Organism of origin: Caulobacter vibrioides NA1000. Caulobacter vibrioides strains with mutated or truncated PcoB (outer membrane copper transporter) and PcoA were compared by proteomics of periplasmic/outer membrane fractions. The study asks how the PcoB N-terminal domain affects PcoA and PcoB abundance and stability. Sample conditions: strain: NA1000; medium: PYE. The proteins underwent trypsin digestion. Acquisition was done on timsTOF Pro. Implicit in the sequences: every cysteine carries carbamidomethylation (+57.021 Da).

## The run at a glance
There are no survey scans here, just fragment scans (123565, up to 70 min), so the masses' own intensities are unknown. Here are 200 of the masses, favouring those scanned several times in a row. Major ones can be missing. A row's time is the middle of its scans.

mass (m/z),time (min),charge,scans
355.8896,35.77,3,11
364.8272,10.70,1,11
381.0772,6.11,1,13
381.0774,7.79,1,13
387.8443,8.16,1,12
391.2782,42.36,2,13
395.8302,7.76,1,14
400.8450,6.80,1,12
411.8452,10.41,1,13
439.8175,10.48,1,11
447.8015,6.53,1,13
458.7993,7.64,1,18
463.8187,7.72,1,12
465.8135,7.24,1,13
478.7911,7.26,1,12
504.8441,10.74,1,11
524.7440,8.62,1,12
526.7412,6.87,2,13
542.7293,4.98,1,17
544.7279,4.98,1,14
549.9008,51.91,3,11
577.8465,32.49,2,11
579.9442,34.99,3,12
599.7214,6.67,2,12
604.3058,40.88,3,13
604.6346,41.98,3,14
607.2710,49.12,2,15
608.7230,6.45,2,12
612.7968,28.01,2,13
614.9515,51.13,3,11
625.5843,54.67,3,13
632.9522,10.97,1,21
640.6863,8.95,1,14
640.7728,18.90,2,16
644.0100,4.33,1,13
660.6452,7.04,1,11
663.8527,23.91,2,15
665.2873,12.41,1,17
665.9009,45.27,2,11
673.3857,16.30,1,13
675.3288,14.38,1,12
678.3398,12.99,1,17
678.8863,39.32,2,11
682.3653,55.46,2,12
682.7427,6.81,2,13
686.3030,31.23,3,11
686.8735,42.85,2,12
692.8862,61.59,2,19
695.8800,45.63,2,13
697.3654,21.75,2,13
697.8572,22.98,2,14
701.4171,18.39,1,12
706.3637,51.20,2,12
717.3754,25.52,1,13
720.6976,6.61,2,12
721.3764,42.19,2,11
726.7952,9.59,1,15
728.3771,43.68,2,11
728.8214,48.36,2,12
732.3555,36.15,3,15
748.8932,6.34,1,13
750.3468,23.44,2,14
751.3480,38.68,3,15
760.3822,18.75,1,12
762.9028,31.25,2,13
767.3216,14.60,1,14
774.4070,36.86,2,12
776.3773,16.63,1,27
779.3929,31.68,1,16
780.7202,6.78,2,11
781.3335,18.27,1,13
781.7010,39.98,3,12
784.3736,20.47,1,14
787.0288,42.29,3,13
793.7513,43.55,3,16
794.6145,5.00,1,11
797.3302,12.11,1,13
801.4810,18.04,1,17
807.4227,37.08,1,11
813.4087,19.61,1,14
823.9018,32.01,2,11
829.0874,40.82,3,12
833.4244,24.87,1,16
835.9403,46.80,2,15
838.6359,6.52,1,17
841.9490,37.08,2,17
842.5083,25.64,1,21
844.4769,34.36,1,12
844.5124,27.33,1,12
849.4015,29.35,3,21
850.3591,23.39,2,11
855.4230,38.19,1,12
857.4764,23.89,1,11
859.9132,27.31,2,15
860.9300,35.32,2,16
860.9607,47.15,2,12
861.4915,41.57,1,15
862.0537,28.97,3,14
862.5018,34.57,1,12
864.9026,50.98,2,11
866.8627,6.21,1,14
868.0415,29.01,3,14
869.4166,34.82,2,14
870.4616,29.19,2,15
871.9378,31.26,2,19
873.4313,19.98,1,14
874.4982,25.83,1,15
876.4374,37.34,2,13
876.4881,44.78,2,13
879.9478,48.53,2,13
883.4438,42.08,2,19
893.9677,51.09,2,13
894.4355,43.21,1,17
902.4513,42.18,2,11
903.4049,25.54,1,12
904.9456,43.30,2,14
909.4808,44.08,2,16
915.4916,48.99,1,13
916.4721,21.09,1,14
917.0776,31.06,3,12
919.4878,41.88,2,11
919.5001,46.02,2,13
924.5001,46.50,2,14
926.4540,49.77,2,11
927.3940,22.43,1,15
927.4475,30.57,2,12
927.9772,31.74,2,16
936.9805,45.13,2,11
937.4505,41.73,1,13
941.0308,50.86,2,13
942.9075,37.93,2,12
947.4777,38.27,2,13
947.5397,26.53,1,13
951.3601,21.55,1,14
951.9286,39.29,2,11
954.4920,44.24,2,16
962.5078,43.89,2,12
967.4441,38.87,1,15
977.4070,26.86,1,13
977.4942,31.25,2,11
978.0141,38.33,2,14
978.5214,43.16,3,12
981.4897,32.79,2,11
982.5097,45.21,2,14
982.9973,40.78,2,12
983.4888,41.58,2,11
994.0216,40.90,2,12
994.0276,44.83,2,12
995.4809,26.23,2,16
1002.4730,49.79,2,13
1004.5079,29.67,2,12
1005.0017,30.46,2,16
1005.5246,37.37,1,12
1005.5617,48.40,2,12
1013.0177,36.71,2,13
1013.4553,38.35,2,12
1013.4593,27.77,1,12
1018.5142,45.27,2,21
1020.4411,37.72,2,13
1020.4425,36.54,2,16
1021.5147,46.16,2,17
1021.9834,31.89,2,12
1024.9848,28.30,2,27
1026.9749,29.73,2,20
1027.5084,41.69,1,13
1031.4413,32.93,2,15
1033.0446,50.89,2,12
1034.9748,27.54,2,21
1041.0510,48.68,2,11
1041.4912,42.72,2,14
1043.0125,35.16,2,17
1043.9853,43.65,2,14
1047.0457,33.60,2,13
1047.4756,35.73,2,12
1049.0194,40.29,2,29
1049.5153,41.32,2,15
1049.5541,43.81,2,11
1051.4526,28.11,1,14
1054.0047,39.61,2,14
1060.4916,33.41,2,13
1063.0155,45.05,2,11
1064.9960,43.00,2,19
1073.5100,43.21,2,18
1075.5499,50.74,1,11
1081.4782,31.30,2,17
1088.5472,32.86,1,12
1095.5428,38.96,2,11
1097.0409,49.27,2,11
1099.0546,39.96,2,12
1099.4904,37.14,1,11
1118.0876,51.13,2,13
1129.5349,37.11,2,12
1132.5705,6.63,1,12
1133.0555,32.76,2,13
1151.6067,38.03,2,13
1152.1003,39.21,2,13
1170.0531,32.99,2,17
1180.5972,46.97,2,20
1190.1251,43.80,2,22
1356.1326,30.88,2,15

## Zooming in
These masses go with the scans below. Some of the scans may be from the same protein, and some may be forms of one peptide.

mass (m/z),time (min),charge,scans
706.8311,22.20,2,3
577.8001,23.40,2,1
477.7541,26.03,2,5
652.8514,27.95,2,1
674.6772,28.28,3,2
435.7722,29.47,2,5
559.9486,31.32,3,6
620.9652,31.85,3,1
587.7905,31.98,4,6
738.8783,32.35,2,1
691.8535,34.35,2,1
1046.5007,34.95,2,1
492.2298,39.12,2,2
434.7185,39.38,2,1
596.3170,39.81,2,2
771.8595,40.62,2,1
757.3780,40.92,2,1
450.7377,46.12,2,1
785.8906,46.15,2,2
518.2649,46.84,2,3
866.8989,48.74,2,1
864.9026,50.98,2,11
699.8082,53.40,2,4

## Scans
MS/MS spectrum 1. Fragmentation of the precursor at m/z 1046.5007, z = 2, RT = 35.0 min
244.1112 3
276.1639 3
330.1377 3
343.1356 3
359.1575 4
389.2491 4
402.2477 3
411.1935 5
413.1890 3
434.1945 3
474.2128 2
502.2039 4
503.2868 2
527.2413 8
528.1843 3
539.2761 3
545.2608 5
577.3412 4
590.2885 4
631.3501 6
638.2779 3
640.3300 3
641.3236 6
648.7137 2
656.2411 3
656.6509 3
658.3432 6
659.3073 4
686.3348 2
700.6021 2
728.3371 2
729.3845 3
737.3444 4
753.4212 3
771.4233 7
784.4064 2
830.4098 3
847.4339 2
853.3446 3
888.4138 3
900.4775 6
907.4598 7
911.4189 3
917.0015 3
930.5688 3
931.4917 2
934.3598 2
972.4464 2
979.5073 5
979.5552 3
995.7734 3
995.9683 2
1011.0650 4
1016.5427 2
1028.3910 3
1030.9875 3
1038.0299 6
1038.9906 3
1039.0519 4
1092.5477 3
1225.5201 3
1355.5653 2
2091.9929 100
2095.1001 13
Proposed sequence: NQCVNGDVLNAGICSTITR
Reliability: probable
Interpreted peaks: 276.1639 is y2 | 389.2491 is y3 | 474.2128 is a4 | 502.2039 is b4 | 656.2411 is b6-17 | 737.3444 is y6 | 907.4598 is y8 | 1092.5477 is y10 | 1225.5201 is b12-17

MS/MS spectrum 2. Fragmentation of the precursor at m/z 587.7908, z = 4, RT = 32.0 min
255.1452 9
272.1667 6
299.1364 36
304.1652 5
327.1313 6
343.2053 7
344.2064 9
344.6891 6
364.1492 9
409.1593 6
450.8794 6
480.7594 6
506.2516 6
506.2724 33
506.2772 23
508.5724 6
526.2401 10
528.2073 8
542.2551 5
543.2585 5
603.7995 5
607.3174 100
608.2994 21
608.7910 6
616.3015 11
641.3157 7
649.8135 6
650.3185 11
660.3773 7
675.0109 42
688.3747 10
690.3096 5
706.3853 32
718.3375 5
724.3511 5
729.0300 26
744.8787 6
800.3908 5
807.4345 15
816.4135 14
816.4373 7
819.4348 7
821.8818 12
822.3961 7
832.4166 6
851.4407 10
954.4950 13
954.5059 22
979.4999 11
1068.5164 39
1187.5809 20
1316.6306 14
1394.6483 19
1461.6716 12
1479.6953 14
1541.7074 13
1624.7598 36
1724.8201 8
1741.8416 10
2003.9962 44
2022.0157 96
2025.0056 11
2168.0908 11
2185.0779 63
Proposed sequence: YYSTRPFVQHDFTVTYAPR
Reliability: secure
Interpreted peaks: 255.1452 is y2-17 | 272.1667 is y2 | 299.1364 is a2 | 304.1652 is y5^2+ | 327.1313 is b2 | 343.2053 is y3 | 344.6891 is y6-18^2+ | 364.1492 is int DFT | 506.2724 is y4 | 603.7995 is y10^2+ | 607.3174 is y5 | 688.3747 is y6-18 | 706.3853 is y6 | 729.0300 is y18^3+ | 807.4345 is y7 | 821.8818 is b13^2+ | 954.5059 is y8 | 1316.6306 is y11-18 | 1394.6483 is b11 | 1541.7074 is b12 | 1624.7598 is b13-18 | 1724.8201 is b14-17 | 1741.8416 is b14 | 2003.9962 is y17-18 | 2022.0157 is y17 | 2168.0908 is y18-17 | 2185.0779 is y18

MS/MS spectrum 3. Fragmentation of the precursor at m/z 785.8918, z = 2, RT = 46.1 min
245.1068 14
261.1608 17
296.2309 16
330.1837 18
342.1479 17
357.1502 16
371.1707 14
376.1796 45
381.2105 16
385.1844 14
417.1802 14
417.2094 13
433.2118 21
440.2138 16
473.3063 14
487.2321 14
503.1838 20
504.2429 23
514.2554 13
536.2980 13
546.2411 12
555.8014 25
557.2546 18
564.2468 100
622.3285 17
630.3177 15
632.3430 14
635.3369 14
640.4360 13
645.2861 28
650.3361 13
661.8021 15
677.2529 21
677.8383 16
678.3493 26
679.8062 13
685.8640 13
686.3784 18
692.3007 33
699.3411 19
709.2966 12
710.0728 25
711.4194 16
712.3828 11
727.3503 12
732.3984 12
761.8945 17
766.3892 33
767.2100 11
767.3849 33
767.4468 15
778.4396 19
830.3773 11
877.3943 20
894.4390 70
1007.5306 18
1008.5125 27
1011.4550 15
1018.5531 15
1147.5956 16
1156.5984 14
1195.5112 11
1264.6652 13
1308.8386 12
Proposed sequence: GMIDFIQGSVNYAR
Reliability: favoured
Interpreted peaks: 417.1802 is b4 | 504.2429 is int DFIQ | 546.2411 is b5-18 | 564.2468 is b5 | 622.3285 is y5 | 766.3892 is y7 | 894.4390 is y8 | 1007.5306 is y9

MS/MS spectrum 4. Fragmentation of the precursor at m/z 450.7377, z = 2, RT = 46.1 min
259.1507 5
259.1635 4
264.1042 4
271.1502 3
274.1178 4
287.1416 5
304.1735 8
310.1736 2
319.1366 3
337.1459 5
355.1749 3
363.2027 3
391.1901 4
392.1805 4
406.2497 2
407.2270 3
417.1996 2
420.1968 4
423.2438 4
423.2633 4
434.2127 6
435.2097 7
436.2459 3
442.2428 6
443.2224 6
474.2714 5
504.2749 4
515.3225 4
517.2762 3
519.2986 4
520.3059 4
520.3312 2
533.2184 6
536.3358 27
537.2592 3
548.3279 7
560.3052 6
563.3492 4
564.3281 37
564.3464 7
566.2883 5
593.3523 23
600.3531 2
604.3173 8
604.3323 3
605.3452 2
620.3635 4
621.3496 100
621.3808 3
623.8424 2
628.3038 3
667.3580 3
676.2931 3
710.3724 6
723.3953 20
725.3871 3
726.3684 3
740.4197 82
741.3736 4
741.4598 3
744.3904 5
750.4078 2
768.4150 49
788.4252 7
Proposed sequence: RFFLGFN
Reliability: favoured
Interpreted peaks: 304.1735 is b2 | 319.1366 is y3-18 | 337.1459 is y3 | 423.2438 is a3 | 434.2127 is b3-17 | 564.3281 is b4 | 593.3523 is a5 | 604.3173 is b5-17 | 621.3496 is b5 | 740.4197 is a6 | 750.4078 is b6-18 | 768.4150 is b6

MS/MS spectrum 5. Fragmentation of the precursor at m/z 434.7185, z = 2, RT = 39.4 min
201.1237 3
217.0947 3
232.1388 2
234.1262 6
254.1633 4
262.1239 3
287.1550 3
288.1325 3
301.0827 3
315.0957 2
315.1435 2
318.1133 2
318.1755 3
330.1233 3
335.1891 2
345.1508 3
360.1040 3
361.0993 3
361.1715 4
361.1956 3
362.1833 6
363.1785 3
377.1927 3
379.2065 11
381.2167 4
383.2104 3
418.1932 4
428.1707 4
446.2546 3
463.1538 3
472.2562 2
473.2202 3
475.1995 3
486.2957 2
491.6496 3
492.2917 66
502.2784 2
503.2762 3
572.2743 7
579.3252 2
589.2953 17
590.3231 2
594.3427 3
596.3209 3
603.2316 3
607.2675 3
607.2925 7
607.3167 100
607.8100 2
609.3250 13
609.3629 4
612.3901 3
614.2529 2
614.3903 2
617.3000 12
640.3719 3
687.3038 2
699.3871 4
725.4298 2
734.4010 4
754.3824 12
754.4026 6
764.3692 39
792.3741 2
Proposed sequence: NFDLFGR
Reliability: secure
Interpreted peaks: 232.1388 is y2 | 361.1956 is y3-18 | 362.1833 is y3-17 | 379.2065 is y3 | 492.2917 is y4 | 607.3167 is y5 | 754.3824 is y6

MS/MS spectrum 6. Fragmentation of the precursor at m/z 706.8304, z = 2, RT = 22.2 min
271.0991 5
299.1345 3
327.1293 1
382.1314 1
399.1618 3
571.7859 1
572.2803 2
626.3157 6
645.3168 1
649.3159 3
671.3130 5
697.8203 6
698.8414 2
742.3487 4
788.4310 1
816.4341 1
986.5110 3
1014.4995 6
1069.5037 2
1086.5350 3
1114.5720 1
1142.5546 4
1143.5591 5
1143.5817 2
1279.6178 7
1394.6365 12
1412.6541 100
Proposed sequence: YYSTRPFVQHD
Reliability: secure
Interpreted peaks: 271.0991 is y2 | 299.1345 is a2 | 327.1293 is b2 | 382.1314 is y3-17 | 399.1618 is y3 | 571.7859 is b9^2+ | 671.3130 is b5 | 697.8203 is p-18^2+ | 742.3487 is y6 | 986.5110 is a8 | 1014.4995 is b8 | 1069.5037 is y9-17 | 1086.5350 is y9 | 1142.5546 is b9 | 1143.5591 is b9 13C | 1279.6178 is b10 | 1412.6541 is p

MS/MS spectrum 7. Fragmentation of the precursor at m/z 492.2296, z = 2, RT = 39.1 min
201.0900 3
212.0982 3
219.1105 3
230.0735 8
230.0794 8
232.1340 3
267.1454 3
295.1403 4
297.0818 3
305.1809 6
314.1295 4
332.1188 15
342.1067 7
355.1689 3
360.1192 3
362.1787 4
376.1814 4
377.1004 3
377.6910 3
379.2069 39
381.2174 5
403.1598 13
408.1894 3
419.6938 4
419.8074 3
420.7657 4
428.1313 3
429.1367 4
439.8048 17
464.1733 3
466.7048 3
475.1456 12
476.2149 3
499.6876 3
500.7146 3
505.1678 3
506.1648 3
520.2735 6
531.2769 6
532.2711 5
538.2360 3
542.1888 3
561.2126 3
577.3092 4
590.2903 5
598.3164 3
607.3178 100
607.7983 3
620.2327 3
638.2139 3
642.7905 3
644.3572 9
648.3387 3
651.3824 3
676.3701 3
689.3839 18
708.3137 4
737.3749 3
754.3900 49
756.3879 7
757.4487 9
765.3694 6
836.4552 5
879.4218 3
Proposed sequence: none found

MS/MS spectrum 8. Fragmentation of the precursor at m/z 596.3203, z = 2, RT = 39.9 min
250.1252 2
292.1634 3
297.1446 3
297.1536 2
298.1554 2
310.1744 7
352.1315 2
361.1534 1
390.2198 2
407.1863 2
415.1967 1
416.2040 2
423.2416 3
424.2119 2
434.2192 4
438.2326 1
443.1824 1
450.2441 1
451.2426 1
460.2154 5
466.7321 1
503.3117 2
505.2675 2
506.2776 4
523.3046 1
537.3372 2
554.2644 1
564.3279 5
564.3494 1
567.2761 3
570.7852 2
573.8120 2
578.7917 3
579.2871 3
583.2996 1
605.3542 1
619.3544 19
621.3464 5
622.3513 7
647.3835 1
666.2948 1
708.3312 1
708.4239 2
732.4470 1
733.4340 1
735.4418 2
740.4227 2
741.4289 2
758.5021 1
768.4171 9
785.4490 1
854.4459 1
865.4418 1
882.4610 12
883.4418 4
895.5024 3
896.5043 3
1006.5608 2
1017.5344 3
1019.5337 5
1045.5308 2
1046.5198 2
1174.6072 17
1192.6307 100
Proposed sequence: RFFLGFNYK
Reliability: secure
Interpreted peaks: 292.1634 is y2-18 | 310.1744 is y2 | 407.1863 is y3-17 | 424.2119 is y3 | 434.2192 is b3-17 | 451.2426 is b3 | 554.2644 is y4-17 | 564.3279 is b4 | 621.3464 is b5 | 740.4227 is a6 | 768.4171 is b6 | 865.4418 is b7-17 | 882.4610 is b7 | 1045.5308 is b8

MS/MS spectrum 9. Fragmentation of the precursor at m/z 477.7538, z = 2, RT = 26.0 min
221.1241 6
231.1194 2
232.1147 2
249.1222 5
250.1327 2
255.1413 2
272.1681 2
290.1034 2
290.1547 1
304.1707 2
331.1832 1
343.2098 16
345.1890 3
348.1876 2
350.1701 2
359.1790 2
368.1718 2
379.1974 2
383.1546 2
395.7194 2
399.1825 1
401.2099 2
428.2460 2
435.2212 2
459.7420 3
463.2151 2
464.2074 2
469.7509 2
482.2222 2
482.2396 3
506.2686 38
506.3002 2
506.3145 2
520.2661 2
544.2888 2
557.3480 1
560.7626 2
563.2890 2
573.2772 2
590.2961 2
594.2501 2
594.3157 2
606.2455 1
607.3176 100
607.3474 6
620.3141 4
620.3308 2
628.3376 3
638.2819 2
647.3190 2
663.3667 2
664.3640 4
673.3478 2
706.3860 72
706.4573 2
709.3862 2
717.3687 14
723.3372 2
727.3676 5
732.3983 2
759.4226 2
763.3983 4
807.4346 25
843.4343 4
Relative to scan 2, this peptide measures about 1393.64 Da lighter. Shared peaks include that scan's y2, y3, y4, y5, y6 and y7.
Proposed sequence: FTVTYAPR
Reliability: secure
Interpreted peaks: 221.1241 is a2 | 249.1222 is b2 | 255.1413 is y2-17 | 272.1681 is y2 | 343.2098 is y3 | 345.1890 is y6-17^2+ | 348.1876 is b3 | 435.2212 is int VTYA | 506.2686 is y4 | 590.2961 is y5-17 | 607.3176 is y5 | 706.3860 is y6 | 807.4346 is y7

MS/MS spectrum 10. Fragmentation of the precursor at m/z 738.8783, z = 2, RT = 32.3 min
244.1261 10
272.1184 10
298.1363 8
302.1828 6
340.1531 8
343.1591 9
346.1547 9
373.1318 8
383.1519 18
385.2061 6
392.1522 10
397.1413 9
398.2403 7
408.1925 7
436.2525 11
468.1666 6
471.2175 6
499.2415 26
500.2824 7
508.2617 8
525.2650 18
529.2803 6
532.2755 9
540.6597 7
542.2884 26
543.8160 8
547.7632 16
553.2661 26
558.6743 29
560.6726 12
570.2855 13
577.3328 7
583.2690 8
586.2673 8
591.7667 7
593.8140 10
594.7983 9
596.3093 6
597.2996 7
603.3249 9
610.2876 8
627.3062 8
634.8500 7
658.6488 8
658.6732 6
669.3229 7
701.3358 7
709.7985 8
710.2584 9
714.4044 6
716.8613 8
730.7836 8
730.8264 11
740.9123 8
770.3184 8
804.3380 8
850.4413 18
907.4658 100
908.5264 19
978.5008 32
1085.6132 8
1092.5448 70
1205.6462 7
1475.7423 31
Proposed sequence: GDVLNAGICSTITR
Reliability: probable
Interpreted peaks: 244.1261 is a3 | 385.2061 is b4 | 398.2403 is int VLNA | 499.2415 is b5 | 542.2884 is a6 | 553.2661 is b6-17 | 570.2855 is b6 | 577.3328 is y5 | 594.7983 is y11-17^2+ | 603.3249 is y11^2+ | 610.2876 is b7-17 | 627.3062 is b7 | 850.4413 is y7 | 907.4658 is y8 | 978.5008 is y9 | 1092.5448 is y10

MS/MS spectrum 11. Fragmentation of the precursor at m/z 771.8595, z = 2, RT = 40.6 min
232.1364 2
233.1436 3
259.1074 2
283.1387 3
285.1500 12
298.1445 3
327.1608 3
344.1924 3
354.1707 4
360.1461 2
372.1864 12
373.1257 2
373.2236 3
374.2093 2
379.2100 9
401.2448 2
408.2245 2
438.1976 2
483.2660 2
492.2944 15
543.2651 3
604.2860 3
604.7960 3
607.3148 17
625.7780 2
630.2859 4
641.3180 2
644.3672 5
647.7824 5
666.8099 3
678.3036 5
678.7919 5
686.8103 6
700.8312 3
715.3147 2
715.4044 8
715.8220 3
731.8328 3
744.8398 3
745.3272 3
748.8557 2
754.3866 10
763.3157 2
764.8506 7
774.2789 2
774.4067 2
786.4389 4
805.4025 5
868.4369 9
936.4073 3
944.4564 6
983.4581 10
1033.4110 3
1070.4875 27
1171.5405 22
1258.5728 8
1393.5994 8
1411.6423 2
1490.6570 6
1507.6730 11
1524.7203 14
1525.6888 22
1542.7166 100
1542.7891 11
Relative to scan 5, this peptide measures about 674.28 Da heavier. Recurring here: scan 5's y2, y3, y4, y5 and y6.
Proposed sequence: LGNSTSDNFDLFGR
Reliability: secure
Interpreted peaks: 232.1364 is y2 | 344.1924 is a4 | 354.1707 is b4-18 | 372.1864 is b4 | 379.2100 is y3 | 492.2944 is y4 | 607.3148 is y5 | 678.3036 is y12-17^2+ | 686.8103 is y12^2+ | 715.3147 is y13^2+ | 715.8220 is y13^2+ 13C | 754.3866 is y6 | 868.4369 is y7 | 936.4073 is b9 | 983.4581 is y8 | 1033.4110 is b10-18 | 1070.4875 is y9 | 1171.5405 is y10 | 1258.5728 is y11 | 1411.6423 is y13-18 | 1542.7166 is p

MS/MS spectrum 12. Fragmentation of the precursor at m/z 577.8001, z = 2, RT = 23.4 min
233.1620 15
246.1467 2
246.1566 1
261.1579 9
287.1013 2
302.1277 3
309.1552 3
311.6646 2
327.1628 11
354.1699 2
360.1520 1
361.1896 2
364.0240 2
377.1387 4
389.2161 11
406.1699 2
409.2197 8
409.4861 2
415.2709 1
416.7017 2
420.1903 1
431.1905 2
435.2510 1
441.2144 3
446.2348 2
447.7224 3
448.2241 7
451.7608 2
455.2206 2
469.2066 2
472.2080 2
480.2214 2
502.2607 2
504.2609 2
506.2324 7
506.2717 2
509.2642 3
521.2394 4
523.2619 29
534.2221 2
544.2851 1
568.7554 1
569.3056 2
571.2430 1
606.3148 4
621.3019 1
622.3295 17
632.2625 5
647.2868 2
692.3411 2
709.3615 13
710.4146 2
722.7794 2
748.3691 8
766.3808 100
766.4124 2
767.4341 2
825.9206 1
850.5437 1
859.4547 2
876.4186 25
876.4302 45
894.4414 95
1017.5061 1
Proposed sequence: FIQGSVNYAR
Reliability: secure
Interpreted peaks: 233.1620 is a2 | 246.1566 is y2 | 261.1579 is b2 | 311.6646 is y5^2+ | 389.2161 is b3 | 409.2197 is y3 | 446.2348 is b4 | 447.7224 is y8^2+ | 504.2609 is y9^2+ | 506.2324 is y4-17 | 523.2619 is y4 | 622.3295 is y5 | 692.3411 is y6-17 | 709.3615 is y6 | 748.3691 is y7-18 | 766.3808 is y7 | 876.4302 is y8-18 | 894.4414 is y8

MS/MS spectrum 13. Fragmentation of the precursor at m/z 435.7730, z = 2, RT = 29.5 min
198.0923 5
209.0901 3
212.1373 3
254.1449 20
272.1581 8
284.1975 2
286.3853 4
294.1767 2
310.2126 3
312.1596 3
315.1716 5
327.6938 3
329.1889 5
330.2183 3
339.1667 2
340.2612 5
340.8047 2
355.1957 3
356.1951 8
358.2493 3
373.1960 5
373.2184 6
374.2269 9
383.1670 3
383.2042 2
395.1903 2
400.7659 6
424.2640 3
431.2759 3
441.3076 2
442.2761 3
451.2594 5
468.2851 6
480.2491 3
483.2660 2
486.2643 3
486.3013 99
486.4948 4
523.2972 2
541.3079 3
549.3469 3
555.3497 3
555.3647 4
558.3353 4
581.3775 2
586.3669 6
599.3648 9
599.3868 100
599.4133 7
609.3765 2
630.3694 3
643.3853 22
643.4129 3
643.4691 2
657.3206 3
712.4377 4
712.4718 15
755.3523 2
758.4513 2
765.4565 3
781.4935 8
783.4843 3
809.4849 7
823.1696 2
Proposed sequence: ASLIITPR
Reliability: secure
Interpreted peaks: 254.1449 is b3-18 | 272.1581 is b3 | 340.2612 is int LII | 356.1951 is y3-17 | 373.2184 is y3 | 441.3076 is int LIIT | 468.2851 is y4-18 | 486.3013 is y4 | 581.3775 is y5-18 | 712.4718 is y6 | 781.4935 is y7-18

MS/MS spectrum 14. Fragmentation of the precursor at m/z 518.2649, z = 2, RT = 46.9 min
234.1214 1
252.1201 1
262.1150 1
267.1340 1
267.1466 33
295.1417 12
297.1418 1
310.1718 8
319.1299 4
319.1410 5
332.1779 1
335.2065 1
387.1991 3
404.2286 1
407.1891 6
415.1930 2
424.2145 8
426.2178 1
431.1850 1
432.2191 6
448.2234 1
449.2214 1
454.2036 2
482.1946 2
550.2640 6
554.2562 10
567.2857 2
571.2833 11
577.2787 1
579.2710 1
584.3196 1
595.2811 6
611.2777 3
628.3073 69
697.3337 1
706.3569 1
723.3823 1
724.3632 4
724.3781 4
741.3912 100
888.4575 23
Proposed sequence: FFLGFNYK
Reliability: secure
Interpreted peaks: 234.1214 is int FN-28 | 262.1150 is int FN | 267.1466 is a2 | 295.1417 is b2 | 310.1718 is y2 | 407.1891 is y3-17 | 424.2145 is y3 | 432.2191 is int LGFN | 554.2562 is y4-17 | 571.2833 is y4 | 611.2777 is y5-17 | 628.3073 is y5 | 724.3632 is y6-17 | 741.3912 is y6 | 888.4575 is y7

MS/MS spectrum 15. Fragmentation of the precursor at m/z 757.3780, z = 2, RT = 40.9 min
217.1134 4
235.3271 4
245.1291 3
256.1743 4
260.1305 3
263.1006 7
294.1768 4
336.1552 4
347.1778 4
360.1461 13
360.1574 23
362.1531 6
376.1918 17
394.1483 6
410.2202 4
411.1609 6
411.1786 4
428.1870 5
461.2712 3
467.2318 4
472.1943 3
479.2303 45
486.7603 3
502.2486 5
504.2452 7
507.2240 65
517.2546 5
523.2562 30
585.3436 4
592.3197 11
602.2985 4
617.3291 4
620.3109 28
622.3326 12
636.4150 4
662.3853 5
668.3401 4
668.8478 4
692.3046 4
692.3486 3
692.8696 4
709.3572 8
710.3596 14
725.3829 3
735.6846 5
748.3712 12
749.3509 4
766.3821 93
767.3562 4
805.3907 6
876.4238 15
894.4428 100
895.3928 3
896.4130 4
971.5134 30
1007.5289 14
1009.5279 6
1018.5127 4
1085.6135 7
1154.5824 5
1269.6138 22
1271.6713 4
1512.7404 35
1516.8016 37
Against scan 12, the neutral mass is about 359.16 Da heavier. Recurring here: that scan's y4, y5, y6, y7 and y8. Moved by the same mass: scan 12's b2 to 620.3109 (b5 here), b3 to 748.3712 (b6 here), b4 to 805.3907 (b7 here).
Proposed sequence: MIDFIQGSVNYAR
Reliability: secure
Interpreted peaks: 245.1291 is b2 | 263.1006 is int DF | 360.1574 is b3 | 479.2303 is a4 | 504.2452 is int DFIQ | 507.2240 is b4 | 523.2562 is y4 | 602.2985 is b5-18 | 620.3109 is b5 | 622.3326 is y5 | 692.3486 is y6-17 | 709.3572 is y6 | 748.3712 is b6 | 749.3509 is y7-17 | 766.3821 is y7 | 805.3907 is b7 | 876.4238 is y8-18 | 894.4428 is y8 | 1007.5289 is y9 | 1154.5824 is y10 | 1269.6138 is y11

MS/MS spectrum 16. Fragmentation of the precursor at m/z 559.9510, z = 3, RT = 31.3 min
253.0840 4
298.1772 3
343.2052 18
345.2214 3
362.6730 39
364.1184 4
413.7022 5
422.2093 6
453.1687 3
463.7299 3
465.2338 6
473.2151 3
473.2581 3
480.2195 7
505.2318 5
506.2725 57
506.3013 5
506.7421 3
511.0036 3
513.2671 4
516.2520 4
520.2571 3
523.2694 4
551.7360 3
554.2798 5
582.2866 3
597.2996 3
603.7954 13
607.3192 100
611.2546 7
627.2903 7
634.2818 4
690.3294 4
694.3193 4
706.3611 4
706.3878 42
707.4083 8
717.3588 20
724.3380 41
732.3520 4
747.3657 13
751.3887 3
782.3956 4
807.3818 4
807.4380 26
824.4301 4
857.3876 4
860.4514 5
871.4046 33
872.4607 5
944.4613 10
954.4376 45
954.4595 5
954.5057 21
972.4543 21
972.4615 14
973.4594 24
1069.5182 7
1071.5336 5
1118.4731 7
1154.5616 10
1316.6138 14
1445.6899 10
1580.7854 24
Compared with scan 2, this peptide measures about 670.30 Da lighter. Recurring here: that scan's y3, y4, y5, y6, y7, y8 and y10^2+. Shifted by that mass: that scan's b11 to 724.3380 (b6 here), b12 to 871.4046 (b7 here), b14 to 1071.5336 (b9 here).
Proposed sequence: PFVQHDFTVTYAPR
Reliability: secure
Interpreted peaks: 343.2052 is y3 | 362.6730 is b6^2+ | 465.2338 is int TVTY | 480.2195 is int VQHD | 506.2725 is y4 | 554.2798 is p-17^3+ | 603.7954 is y10^2+ | 607.3192 is y5 | 706.3878 is y6 | 717.3588 is y12^2+ | 724.3380 is b6 | 807.4380 is y7 | 871.4046 is b7 | 944.4613 is a8 | 954.4376 is b8-18 | 954.5057 is y8 | 972.4543 is b8 | 973.4594 is b8 13C | 1069.5182 is y9 | 1071.5336 is b9 | 1154.5616 is b10-18 | 1316.6138 is y11-18 | 1580.7854 is y13

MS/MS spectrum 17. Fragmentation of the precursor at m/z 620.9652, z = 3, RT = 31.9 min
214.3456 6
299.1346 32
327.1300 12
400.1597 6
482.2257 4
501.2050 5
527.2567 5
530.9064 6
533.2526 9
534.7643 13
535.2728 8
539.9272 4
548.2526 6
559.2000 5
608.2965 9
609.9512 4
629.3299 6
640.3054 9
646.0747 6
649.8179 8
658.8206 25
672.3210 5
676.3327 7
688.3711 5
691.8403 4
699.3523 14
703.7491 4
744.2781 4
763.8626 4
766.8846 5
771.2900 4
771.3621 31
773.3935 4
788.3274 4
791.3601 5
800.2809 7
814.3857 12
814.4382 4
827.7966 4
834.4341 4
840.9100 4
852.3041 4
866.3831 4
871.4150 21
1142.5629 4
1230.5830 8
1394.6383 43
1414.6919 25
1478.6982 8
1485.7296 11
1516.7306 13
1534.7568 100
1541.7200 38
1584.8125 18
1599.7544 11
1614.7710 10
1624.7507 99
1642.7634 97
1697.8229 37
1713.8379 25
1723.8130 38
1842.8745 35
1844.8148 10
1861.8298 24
Compared with scan 6, this peptide measures about 448.23 Da heavier. Recurring here: scan 6's b2 and b9. Moved by the same mass: scan 6's y9 to 1534.7568 (y13 here).
Proposed sequence: YYSTRPFVQHDFTVT
Reliability: probable
Interpreted peaks: 299.1346 is a2 | 327.1300 is b2 | 400.1597 is int HDF | 501.2050 is int HDFT | 640.3054 is b10^2+ | 771.3621 is b12^2+ | 840.9100 is y14-17^2+ | 871.4150 is b14^2+ | 1142.5629 is b9 | 1394.6383 is b11 | 1516.7306 is y13-18 | 1534.7568 is y13 | 1541.7200 is b12 | 1614.7710 is a13 | 1624.7507 is b13-18 | 1642.7634 is b13 | 1697.8229 is y14 | 1723.8130 is b14-18

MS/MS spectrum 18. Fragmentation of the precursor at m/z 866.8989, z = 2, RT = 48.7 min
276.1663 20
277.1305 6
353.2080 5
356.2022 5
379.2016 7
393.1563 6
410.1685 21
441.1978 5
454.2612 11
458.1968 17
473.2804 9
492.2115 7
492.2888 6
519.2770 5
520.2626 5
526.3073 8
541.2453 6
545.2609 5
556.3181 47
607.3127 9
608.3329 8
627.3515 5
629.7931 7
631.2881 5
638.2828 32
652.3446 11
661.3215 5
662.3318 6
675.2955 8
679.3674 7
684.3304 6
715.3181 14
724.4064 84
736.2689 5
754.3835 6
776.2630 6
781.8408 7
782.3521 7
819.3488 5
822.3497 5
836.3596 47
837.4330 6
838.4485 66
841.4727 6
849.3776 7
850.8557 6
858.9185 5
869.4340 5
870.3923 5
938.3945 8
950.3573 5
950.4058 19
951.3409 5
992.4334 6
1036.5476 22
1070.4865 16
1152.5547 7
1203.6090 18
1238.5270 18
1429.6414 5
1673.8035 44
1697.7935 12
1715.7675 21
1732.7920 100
Proposed sequence: W(+3.99)LGNSTSDNFDLFGR
Reliability: uncertain
Interpreted peaks: 276.1663 is a2 | 379.2016 is y3 | 458.1968 is b4-17 | 492.2888 is y4 | 607.3127 is y5 | 629.7931 is y11^2+ | 715.3181 is y13^2+ | 754.3835 is y6 | 1070.4865 is y9 | 1429.6414 is y13 | 1732.7920 is p

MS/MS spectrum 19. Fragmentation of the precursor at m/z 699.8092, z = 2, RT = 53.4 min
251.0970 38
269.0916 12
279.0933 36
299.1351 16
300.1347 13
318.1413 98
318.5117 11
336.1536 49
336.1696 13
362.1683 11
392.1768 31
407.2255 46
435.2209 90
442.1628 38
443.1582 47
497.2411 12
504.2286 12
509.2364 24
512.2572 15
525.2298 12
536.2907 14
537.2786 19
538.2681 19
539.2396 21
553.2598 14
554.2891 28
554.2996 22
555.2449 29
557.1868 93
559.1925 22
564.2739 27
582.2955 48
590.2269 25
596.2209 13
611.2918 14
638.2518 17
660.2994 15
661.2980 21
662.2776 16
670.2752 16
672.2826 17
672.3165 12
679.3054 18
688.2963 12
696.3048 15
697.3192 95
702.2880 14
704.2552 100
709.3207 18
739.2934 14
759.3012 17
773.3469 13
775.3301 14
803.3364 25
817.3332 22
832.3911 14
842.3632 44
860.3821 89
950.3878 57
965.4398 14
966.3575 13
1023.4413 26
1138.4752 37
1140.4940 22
Proposed sequence: STFVFDYYDIE
Reliability: secure
Interpreted peaks: 318.1413 is b3-18 | 336.1536 is b3 | 362.1683 is int VFD | 407.2255 is a4 | 435.2209 is b4 | 442.1628 is int DYY | 509.2364 is int FVFD | 539.2396 is y4 | 554.2996 is a5 | 555.2449 is int YYDI | 557.1868 is int DYYD | 564.2739 is b5-18 | 582.2955 is b5 | 679.3054 is b6-18 | 697.3192 is b6 | 702.2880 is y5 | 817.3332 is y6 | 832.3911 is a7 | 842.3632 is b7-18 | 860.3821 is b7 | 1023.4413 is b8 | 1138.4752 is b9

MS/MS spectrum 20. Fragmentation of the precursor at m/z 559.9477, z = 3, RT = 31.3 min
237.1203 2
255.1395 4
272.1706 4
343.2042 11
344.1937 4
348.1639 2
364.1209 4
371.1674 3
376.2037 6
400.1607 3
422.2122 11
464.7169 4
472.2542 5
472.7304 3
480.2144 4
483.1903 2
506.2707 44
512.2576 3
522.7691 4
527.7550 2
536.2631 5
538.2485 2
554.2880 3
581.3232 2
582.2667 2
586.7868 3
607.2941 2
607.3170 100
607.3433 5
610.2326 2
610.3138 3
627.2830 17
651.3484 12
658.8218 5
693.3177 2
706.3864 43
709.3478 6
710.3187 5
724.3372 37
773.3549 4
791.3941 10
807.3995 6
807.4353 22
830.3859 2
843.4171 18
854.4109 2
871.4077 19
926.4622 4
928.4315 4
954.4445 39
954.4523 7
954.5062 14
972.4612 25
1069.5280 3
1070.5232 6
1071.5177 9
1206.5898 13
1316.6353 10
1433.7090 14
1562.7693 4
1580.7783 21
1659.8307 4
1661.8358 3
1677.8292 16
Same precursor as scan 16 and at about the same time. Recurring here: scan 16's y3, y4, y5, y6, y7, y8, y9 and y13.
Proposed sequence: PFVQHDFTVTYAPR
Reliability: secure
Interpreted peaks: 272.1706 is y2 | 343.2042 is y3 | 344.1937 is b3 | 400.1607 is int HDF | 472.2542 is b4 | 480.2144 is int VQHD | 506.2707 is y4 | 512.2576 is int FVQH | 527.7550 is b9-17^2+ | 536.2631 is b9^2+ | 586.7868 is b10^2+ | 607.3170 is y5 | 658.8218 is y11-18^2+ | 706.3864 is y6 | 724.3372 is b6 | 807.4353 is y7 | 843.4171 is a7 | 871.4077 is b7 | 954.4445 is b8-18 | 954.5062 is y8 | 972.4612 is b8 | 1069.5280 is y9 | 1071.5177 is b9 | 1206.5898 is y10 | 1316.6353 is y11-18 | 1433.7090 is y12 | 1562.7693 is y13-18 | 1580.7783 is y13 | 1677.8292 is p

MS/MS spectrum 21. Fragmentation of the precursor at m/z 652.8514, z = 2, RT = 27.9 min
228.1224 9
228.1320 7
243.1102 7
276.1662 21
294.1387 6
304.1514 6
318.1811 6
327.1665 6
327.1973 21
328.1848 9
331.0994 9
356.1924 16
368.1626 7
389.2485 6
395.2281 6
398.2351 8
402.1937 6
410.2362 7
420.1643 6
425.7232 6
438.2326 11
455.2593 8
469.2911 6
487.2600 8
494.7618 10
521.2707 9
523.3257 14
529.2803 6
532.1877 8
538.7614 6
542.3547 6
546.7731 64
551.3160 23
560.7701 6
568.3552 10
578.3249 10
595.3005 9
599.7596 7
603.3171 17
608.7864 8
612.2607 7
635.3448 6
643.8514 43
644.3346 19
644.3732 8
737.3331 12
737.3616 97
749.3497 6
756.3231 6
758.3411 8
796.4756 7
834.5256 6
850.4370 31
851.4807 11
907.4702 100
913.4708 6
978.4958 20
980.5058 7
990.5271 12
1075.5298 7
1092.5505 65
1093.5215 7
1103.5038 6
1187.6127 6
Against scan 10, the neutral mass is about 172.05 Da lighter. Recurring here: scan 10's y7, y8, y9, y10 and y11^2+. Shifted by that mass: scan 10's b6 to 398.2351 (b4 here), b7 to 455.2593 (b5 here).
Proposed sequence: VLNAGICSTITR
Reliability: secure
Interpreted peaks: 228.1320 is int LN | 276.1662 is y2 | 327.1973 is b3 | 356.1924 is int LNAG | 389.2485 is y3 | 398.2351 is b4 | 425.7232 is y7^2+ | 438.2326 is b5-17 | 455.2593 is b5 | 546.7731 is y10^2+ | 551.3160 is b6-17 | 568.3552 is b6 | 603.3171 is y11^2+ | 643.8514 is p-18^2+ | 644.3346 is p-17^2+ | 737.3616 is y6 | 850.4370 is y7 | 907.4702 is y8 | 978.4958 is y9 | 1075.5298 is y10-17 | 1092.5505 is y10 | 1187.6127 is y11-18

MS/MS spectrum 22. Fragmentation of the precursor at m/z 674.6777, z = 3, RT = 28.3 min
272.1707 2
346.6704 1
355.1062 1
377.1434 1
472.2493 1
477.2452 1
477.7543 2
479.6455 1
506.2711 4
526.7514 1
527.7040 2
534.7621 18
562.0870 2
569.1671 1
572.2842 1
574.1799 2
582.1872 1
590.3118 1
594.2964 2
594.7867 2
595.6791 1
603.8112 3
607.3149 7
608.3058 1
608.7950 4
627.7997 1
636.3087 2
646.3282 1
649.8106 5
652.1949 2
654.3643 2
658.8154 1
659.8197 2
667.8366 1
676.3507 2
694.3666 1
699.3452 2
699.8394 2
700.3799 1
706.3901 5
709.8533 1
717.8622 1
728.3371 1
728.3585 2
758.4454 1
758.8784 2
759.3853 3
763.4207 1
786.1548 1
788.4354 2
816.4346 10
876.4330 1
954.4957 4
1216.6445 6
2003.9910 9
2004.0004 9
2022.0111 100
Relative to scan 2, the neutral mass is about 326.12 Da lighter. Shared peaks include scan 2's y2, y4, y5, y6 and y8. Shifted by that mass, divided by the ion's charge: scan 2's b13^2+ to 658.8154 (b11^2+ here).
Proposed sequence: STRPFVQHDFTVTYAPR
Reliability: secure
Interpreted peaks: 272.1707 is y2 | 477.2452 is b8^2+ | 477.7543 is y8^2+ | 506.2711 is y4 | 526.7514 is y9-17^2+ | 534.7621 is b9^2+ | 572.2842 is b5-17 | 594.7867 is y10-18^2+ | 607.3149 is y5 | 608.3058 is b10^2+ | 649.8106 is b11-18^2+ | 658.8154 is b11^2+ | 667.8366 is y11^2+ | 699.3452 is b12-18^2+ | 699.8394 is b12-17^2+ | 706.3901 is y6 | 758.8784 is b13^2+ | 759.3853 is b13^2+ 13C | 788.4354 is a7 | 816.4346 is b7 | 954.4957 is y8 | 2022.0111 is p

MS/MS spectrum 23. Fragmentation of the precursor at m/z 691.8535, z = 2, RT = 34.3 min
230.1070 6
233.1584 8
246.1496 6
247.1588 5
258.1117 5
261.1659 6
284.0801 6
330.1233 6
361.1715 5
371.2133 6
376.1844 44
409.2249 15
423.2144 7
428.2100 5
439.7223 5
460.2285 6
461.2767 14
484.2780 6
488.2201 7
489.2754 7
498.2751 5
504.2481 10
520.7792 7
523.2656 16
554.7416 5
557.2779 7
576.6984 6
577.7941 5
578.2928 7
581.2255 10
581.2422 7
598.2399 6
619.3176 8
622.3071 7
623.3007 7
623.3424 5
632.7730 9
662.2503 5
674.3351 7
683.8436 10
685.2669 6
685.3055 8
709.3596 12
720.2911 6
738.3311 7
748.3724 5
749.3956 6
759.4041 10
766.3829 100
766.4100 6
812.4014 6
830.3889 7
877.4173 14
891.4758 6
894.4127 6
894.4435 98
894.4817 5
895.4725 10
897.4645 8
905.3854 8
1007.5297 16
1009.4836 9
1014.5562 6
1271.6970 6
Against scan 15, this peptide measures about 131.05 Da lighter. The peaks in common include scan 15's y4, y6, y7, y8 and y9. Shifted by that mass: that scan's b4 to 376.1844 (b3 here).
Proposed sequence: IDFIQGSVNYAR
Reliability: secure
Interpreted peaks: 376.1844 is b3 | 409.2249 is y3 | 461.2767 is a4 | 489.2754 is b4 | 504.2481 is int DFIQ | 523.2656 is y4 | 577.7941 is y10^2+ | 578.2928 is y10^2+ 13C | 709.3596 is y6 | 748.3724 is y7-18 | 766.3829 is y7 | 877.4173 is y8-17 | 894.4435 is y8 | 1007.5297 is y9

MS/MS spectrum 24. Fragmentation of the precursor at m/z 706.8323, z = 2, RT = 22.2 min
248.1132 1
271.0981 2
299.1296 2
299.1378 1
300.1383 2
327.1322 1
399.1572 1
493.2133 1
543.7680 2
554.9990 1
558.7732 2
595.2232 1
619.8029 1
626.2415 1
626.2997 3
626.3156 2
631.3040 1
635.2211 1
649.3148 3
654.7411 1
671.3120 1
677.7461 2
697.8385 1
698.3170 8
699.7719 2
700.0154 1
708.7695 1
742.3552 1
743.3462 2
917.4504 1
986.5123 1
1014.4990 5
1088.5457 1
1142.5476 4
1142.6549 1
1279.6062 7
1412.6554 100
Same precursor as scan 6 and at about the same time. Recurring here: that scan's b2, b5, b8, b9, b10, y2, y3 and y6.
Proposed sequence: YYSTRPFVQHD
Reliability: secure
Interpreted peaks: 271.0981 is y2 | 299.1378 is a2 | 327.1322 is b2 | 399.1572 is y3 | 543.7680 is y9^2+ | 631.3040 is b10-18^2+ | 671.3120 is b5 | 697.8385 is p-18^2+ | 698.3170 is p-17^2+ | 742.3552 is y6 | 1014.4990 is b8 | 1142.5476 is b9 | 1279.6062 is b10 | 1412.6554 is p

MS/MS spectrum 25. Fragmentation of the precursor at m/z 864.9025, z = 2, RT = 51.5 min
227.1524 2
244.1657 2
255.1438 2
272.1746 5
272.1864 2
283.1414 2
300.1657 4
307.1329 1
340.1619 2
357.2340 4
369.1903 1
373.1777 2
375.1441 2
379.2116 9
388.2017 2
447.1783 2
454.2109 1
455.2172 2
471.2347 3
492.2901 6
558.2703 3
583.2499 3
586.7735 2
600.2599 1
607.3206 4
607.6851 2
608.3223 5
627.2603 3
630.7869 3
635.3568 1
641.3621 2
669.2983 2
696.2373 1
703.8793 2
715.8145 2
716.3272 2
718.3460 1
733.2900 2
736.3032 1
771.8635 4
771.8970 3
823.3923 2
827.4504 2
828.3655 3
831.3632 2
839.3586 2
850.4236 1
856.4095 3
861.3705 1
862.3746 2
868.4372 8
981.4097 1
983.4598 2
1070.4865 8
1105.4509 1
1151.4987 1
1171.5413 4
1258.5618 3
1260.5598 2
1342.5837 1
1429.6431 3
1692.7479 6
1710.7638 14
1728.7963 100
Compared with scan 11, this peptide measures about 186.09 Da heavier. Recurring here: scan 11's y3, y4, y5, y7, y8, y9, y10 and y11. Moved by the same mass: scan 11's b4 to 558.2703 (b5 here).
Proposed sequence: WLGNSTSDNFDLFGR
Reliability: secure
Interpreted peaks: 272.1746 is a2 | 300.1657 is b2 | 379.2116 is y3 | 454.2109 is b4-17 | 471.2347 is b4 | 492.2901 is y4 | 558.2703 is b5 | 607.3206 is y5 | 771.8635 is y14^2+ | 850.4236 is y7-18 | 861.3705 is b8 | 868.4372 is y7 | 983.4598 is y8 | 1070.4865 is y9 | 1105.4509 is b10-17 | 1171.5413 is y10 | 1258.5618 is y11 | 1429.6431 is y13 | 1728.7963 is p

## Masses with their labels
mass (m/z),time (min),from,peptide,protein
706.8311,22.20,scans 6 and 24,YYSTRPFVQHD,chvT
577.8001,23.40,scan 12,FIQGSVNYAR,chvT
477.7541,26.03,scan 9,FTVTYAPR,chvT
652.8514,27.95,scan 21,VLNAGICSTITR,chvT
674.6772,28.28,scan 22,STRPFVQHDFTVTYAPR,chvT
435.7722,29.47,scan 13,ASLIITPR,chvT
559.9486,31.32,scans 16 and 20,PFVQHDFTVTYAPR,chvT
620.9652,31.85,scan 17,YYSTRPFVQHDFTVT,chvT
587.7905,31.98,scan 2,YYSTRPFVQHDFTVTYAPR,chvT
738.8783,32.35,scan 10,GDVLNAGICSTITR,chvT
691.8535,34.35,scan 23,IDFIQGSVNYAR,chvT
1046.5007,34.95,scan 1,NQCVNGDVLNAGICSTITR,chvT
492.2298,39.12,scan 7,unknown,-
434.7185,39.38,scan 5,NFDLFGR,chvT
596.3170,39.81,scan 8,RFFLGFNYK,chvT
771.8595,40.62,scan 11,LGNSTSDNFDLFGR,chvT
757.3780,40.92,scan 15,MIDFIQGSVNYAR,chvT
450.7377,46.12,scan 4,RFFLGFN (uncertain),"chvT, if the peptide is right"
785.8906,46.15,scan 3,GMIDFIQGSVNYAR (uncertain),"chvT, if the peptide is right"
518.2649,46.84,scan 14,FFLGFNYK,chvT
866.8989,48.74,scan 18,W(+3.99)LGNSTSDNFDLFGR (only a guess),"chvT, if the peptide is right"
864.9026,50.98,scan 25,WLGNSTSDNFDLFGR,chvT
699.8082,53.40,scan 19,STFVFDYYDIE,chvT

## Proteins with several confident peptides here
- Scans 1, 2, 5, 6, 8, 9, 10, 11, 12, 13, 14, 15, 16, 17, 19, 20, 21, 22, 23, 24 and 25: 19 peptides of TonB-dependent outer membrane receptor ChvT (chvT, A0A0H3CCA6). These scans cover residues 836-843, 848-858, 873-891, 905-917, 1031-1049 and 1069-1092 of its 1093 residues. Scans 3, 4 and 18 may belong here too.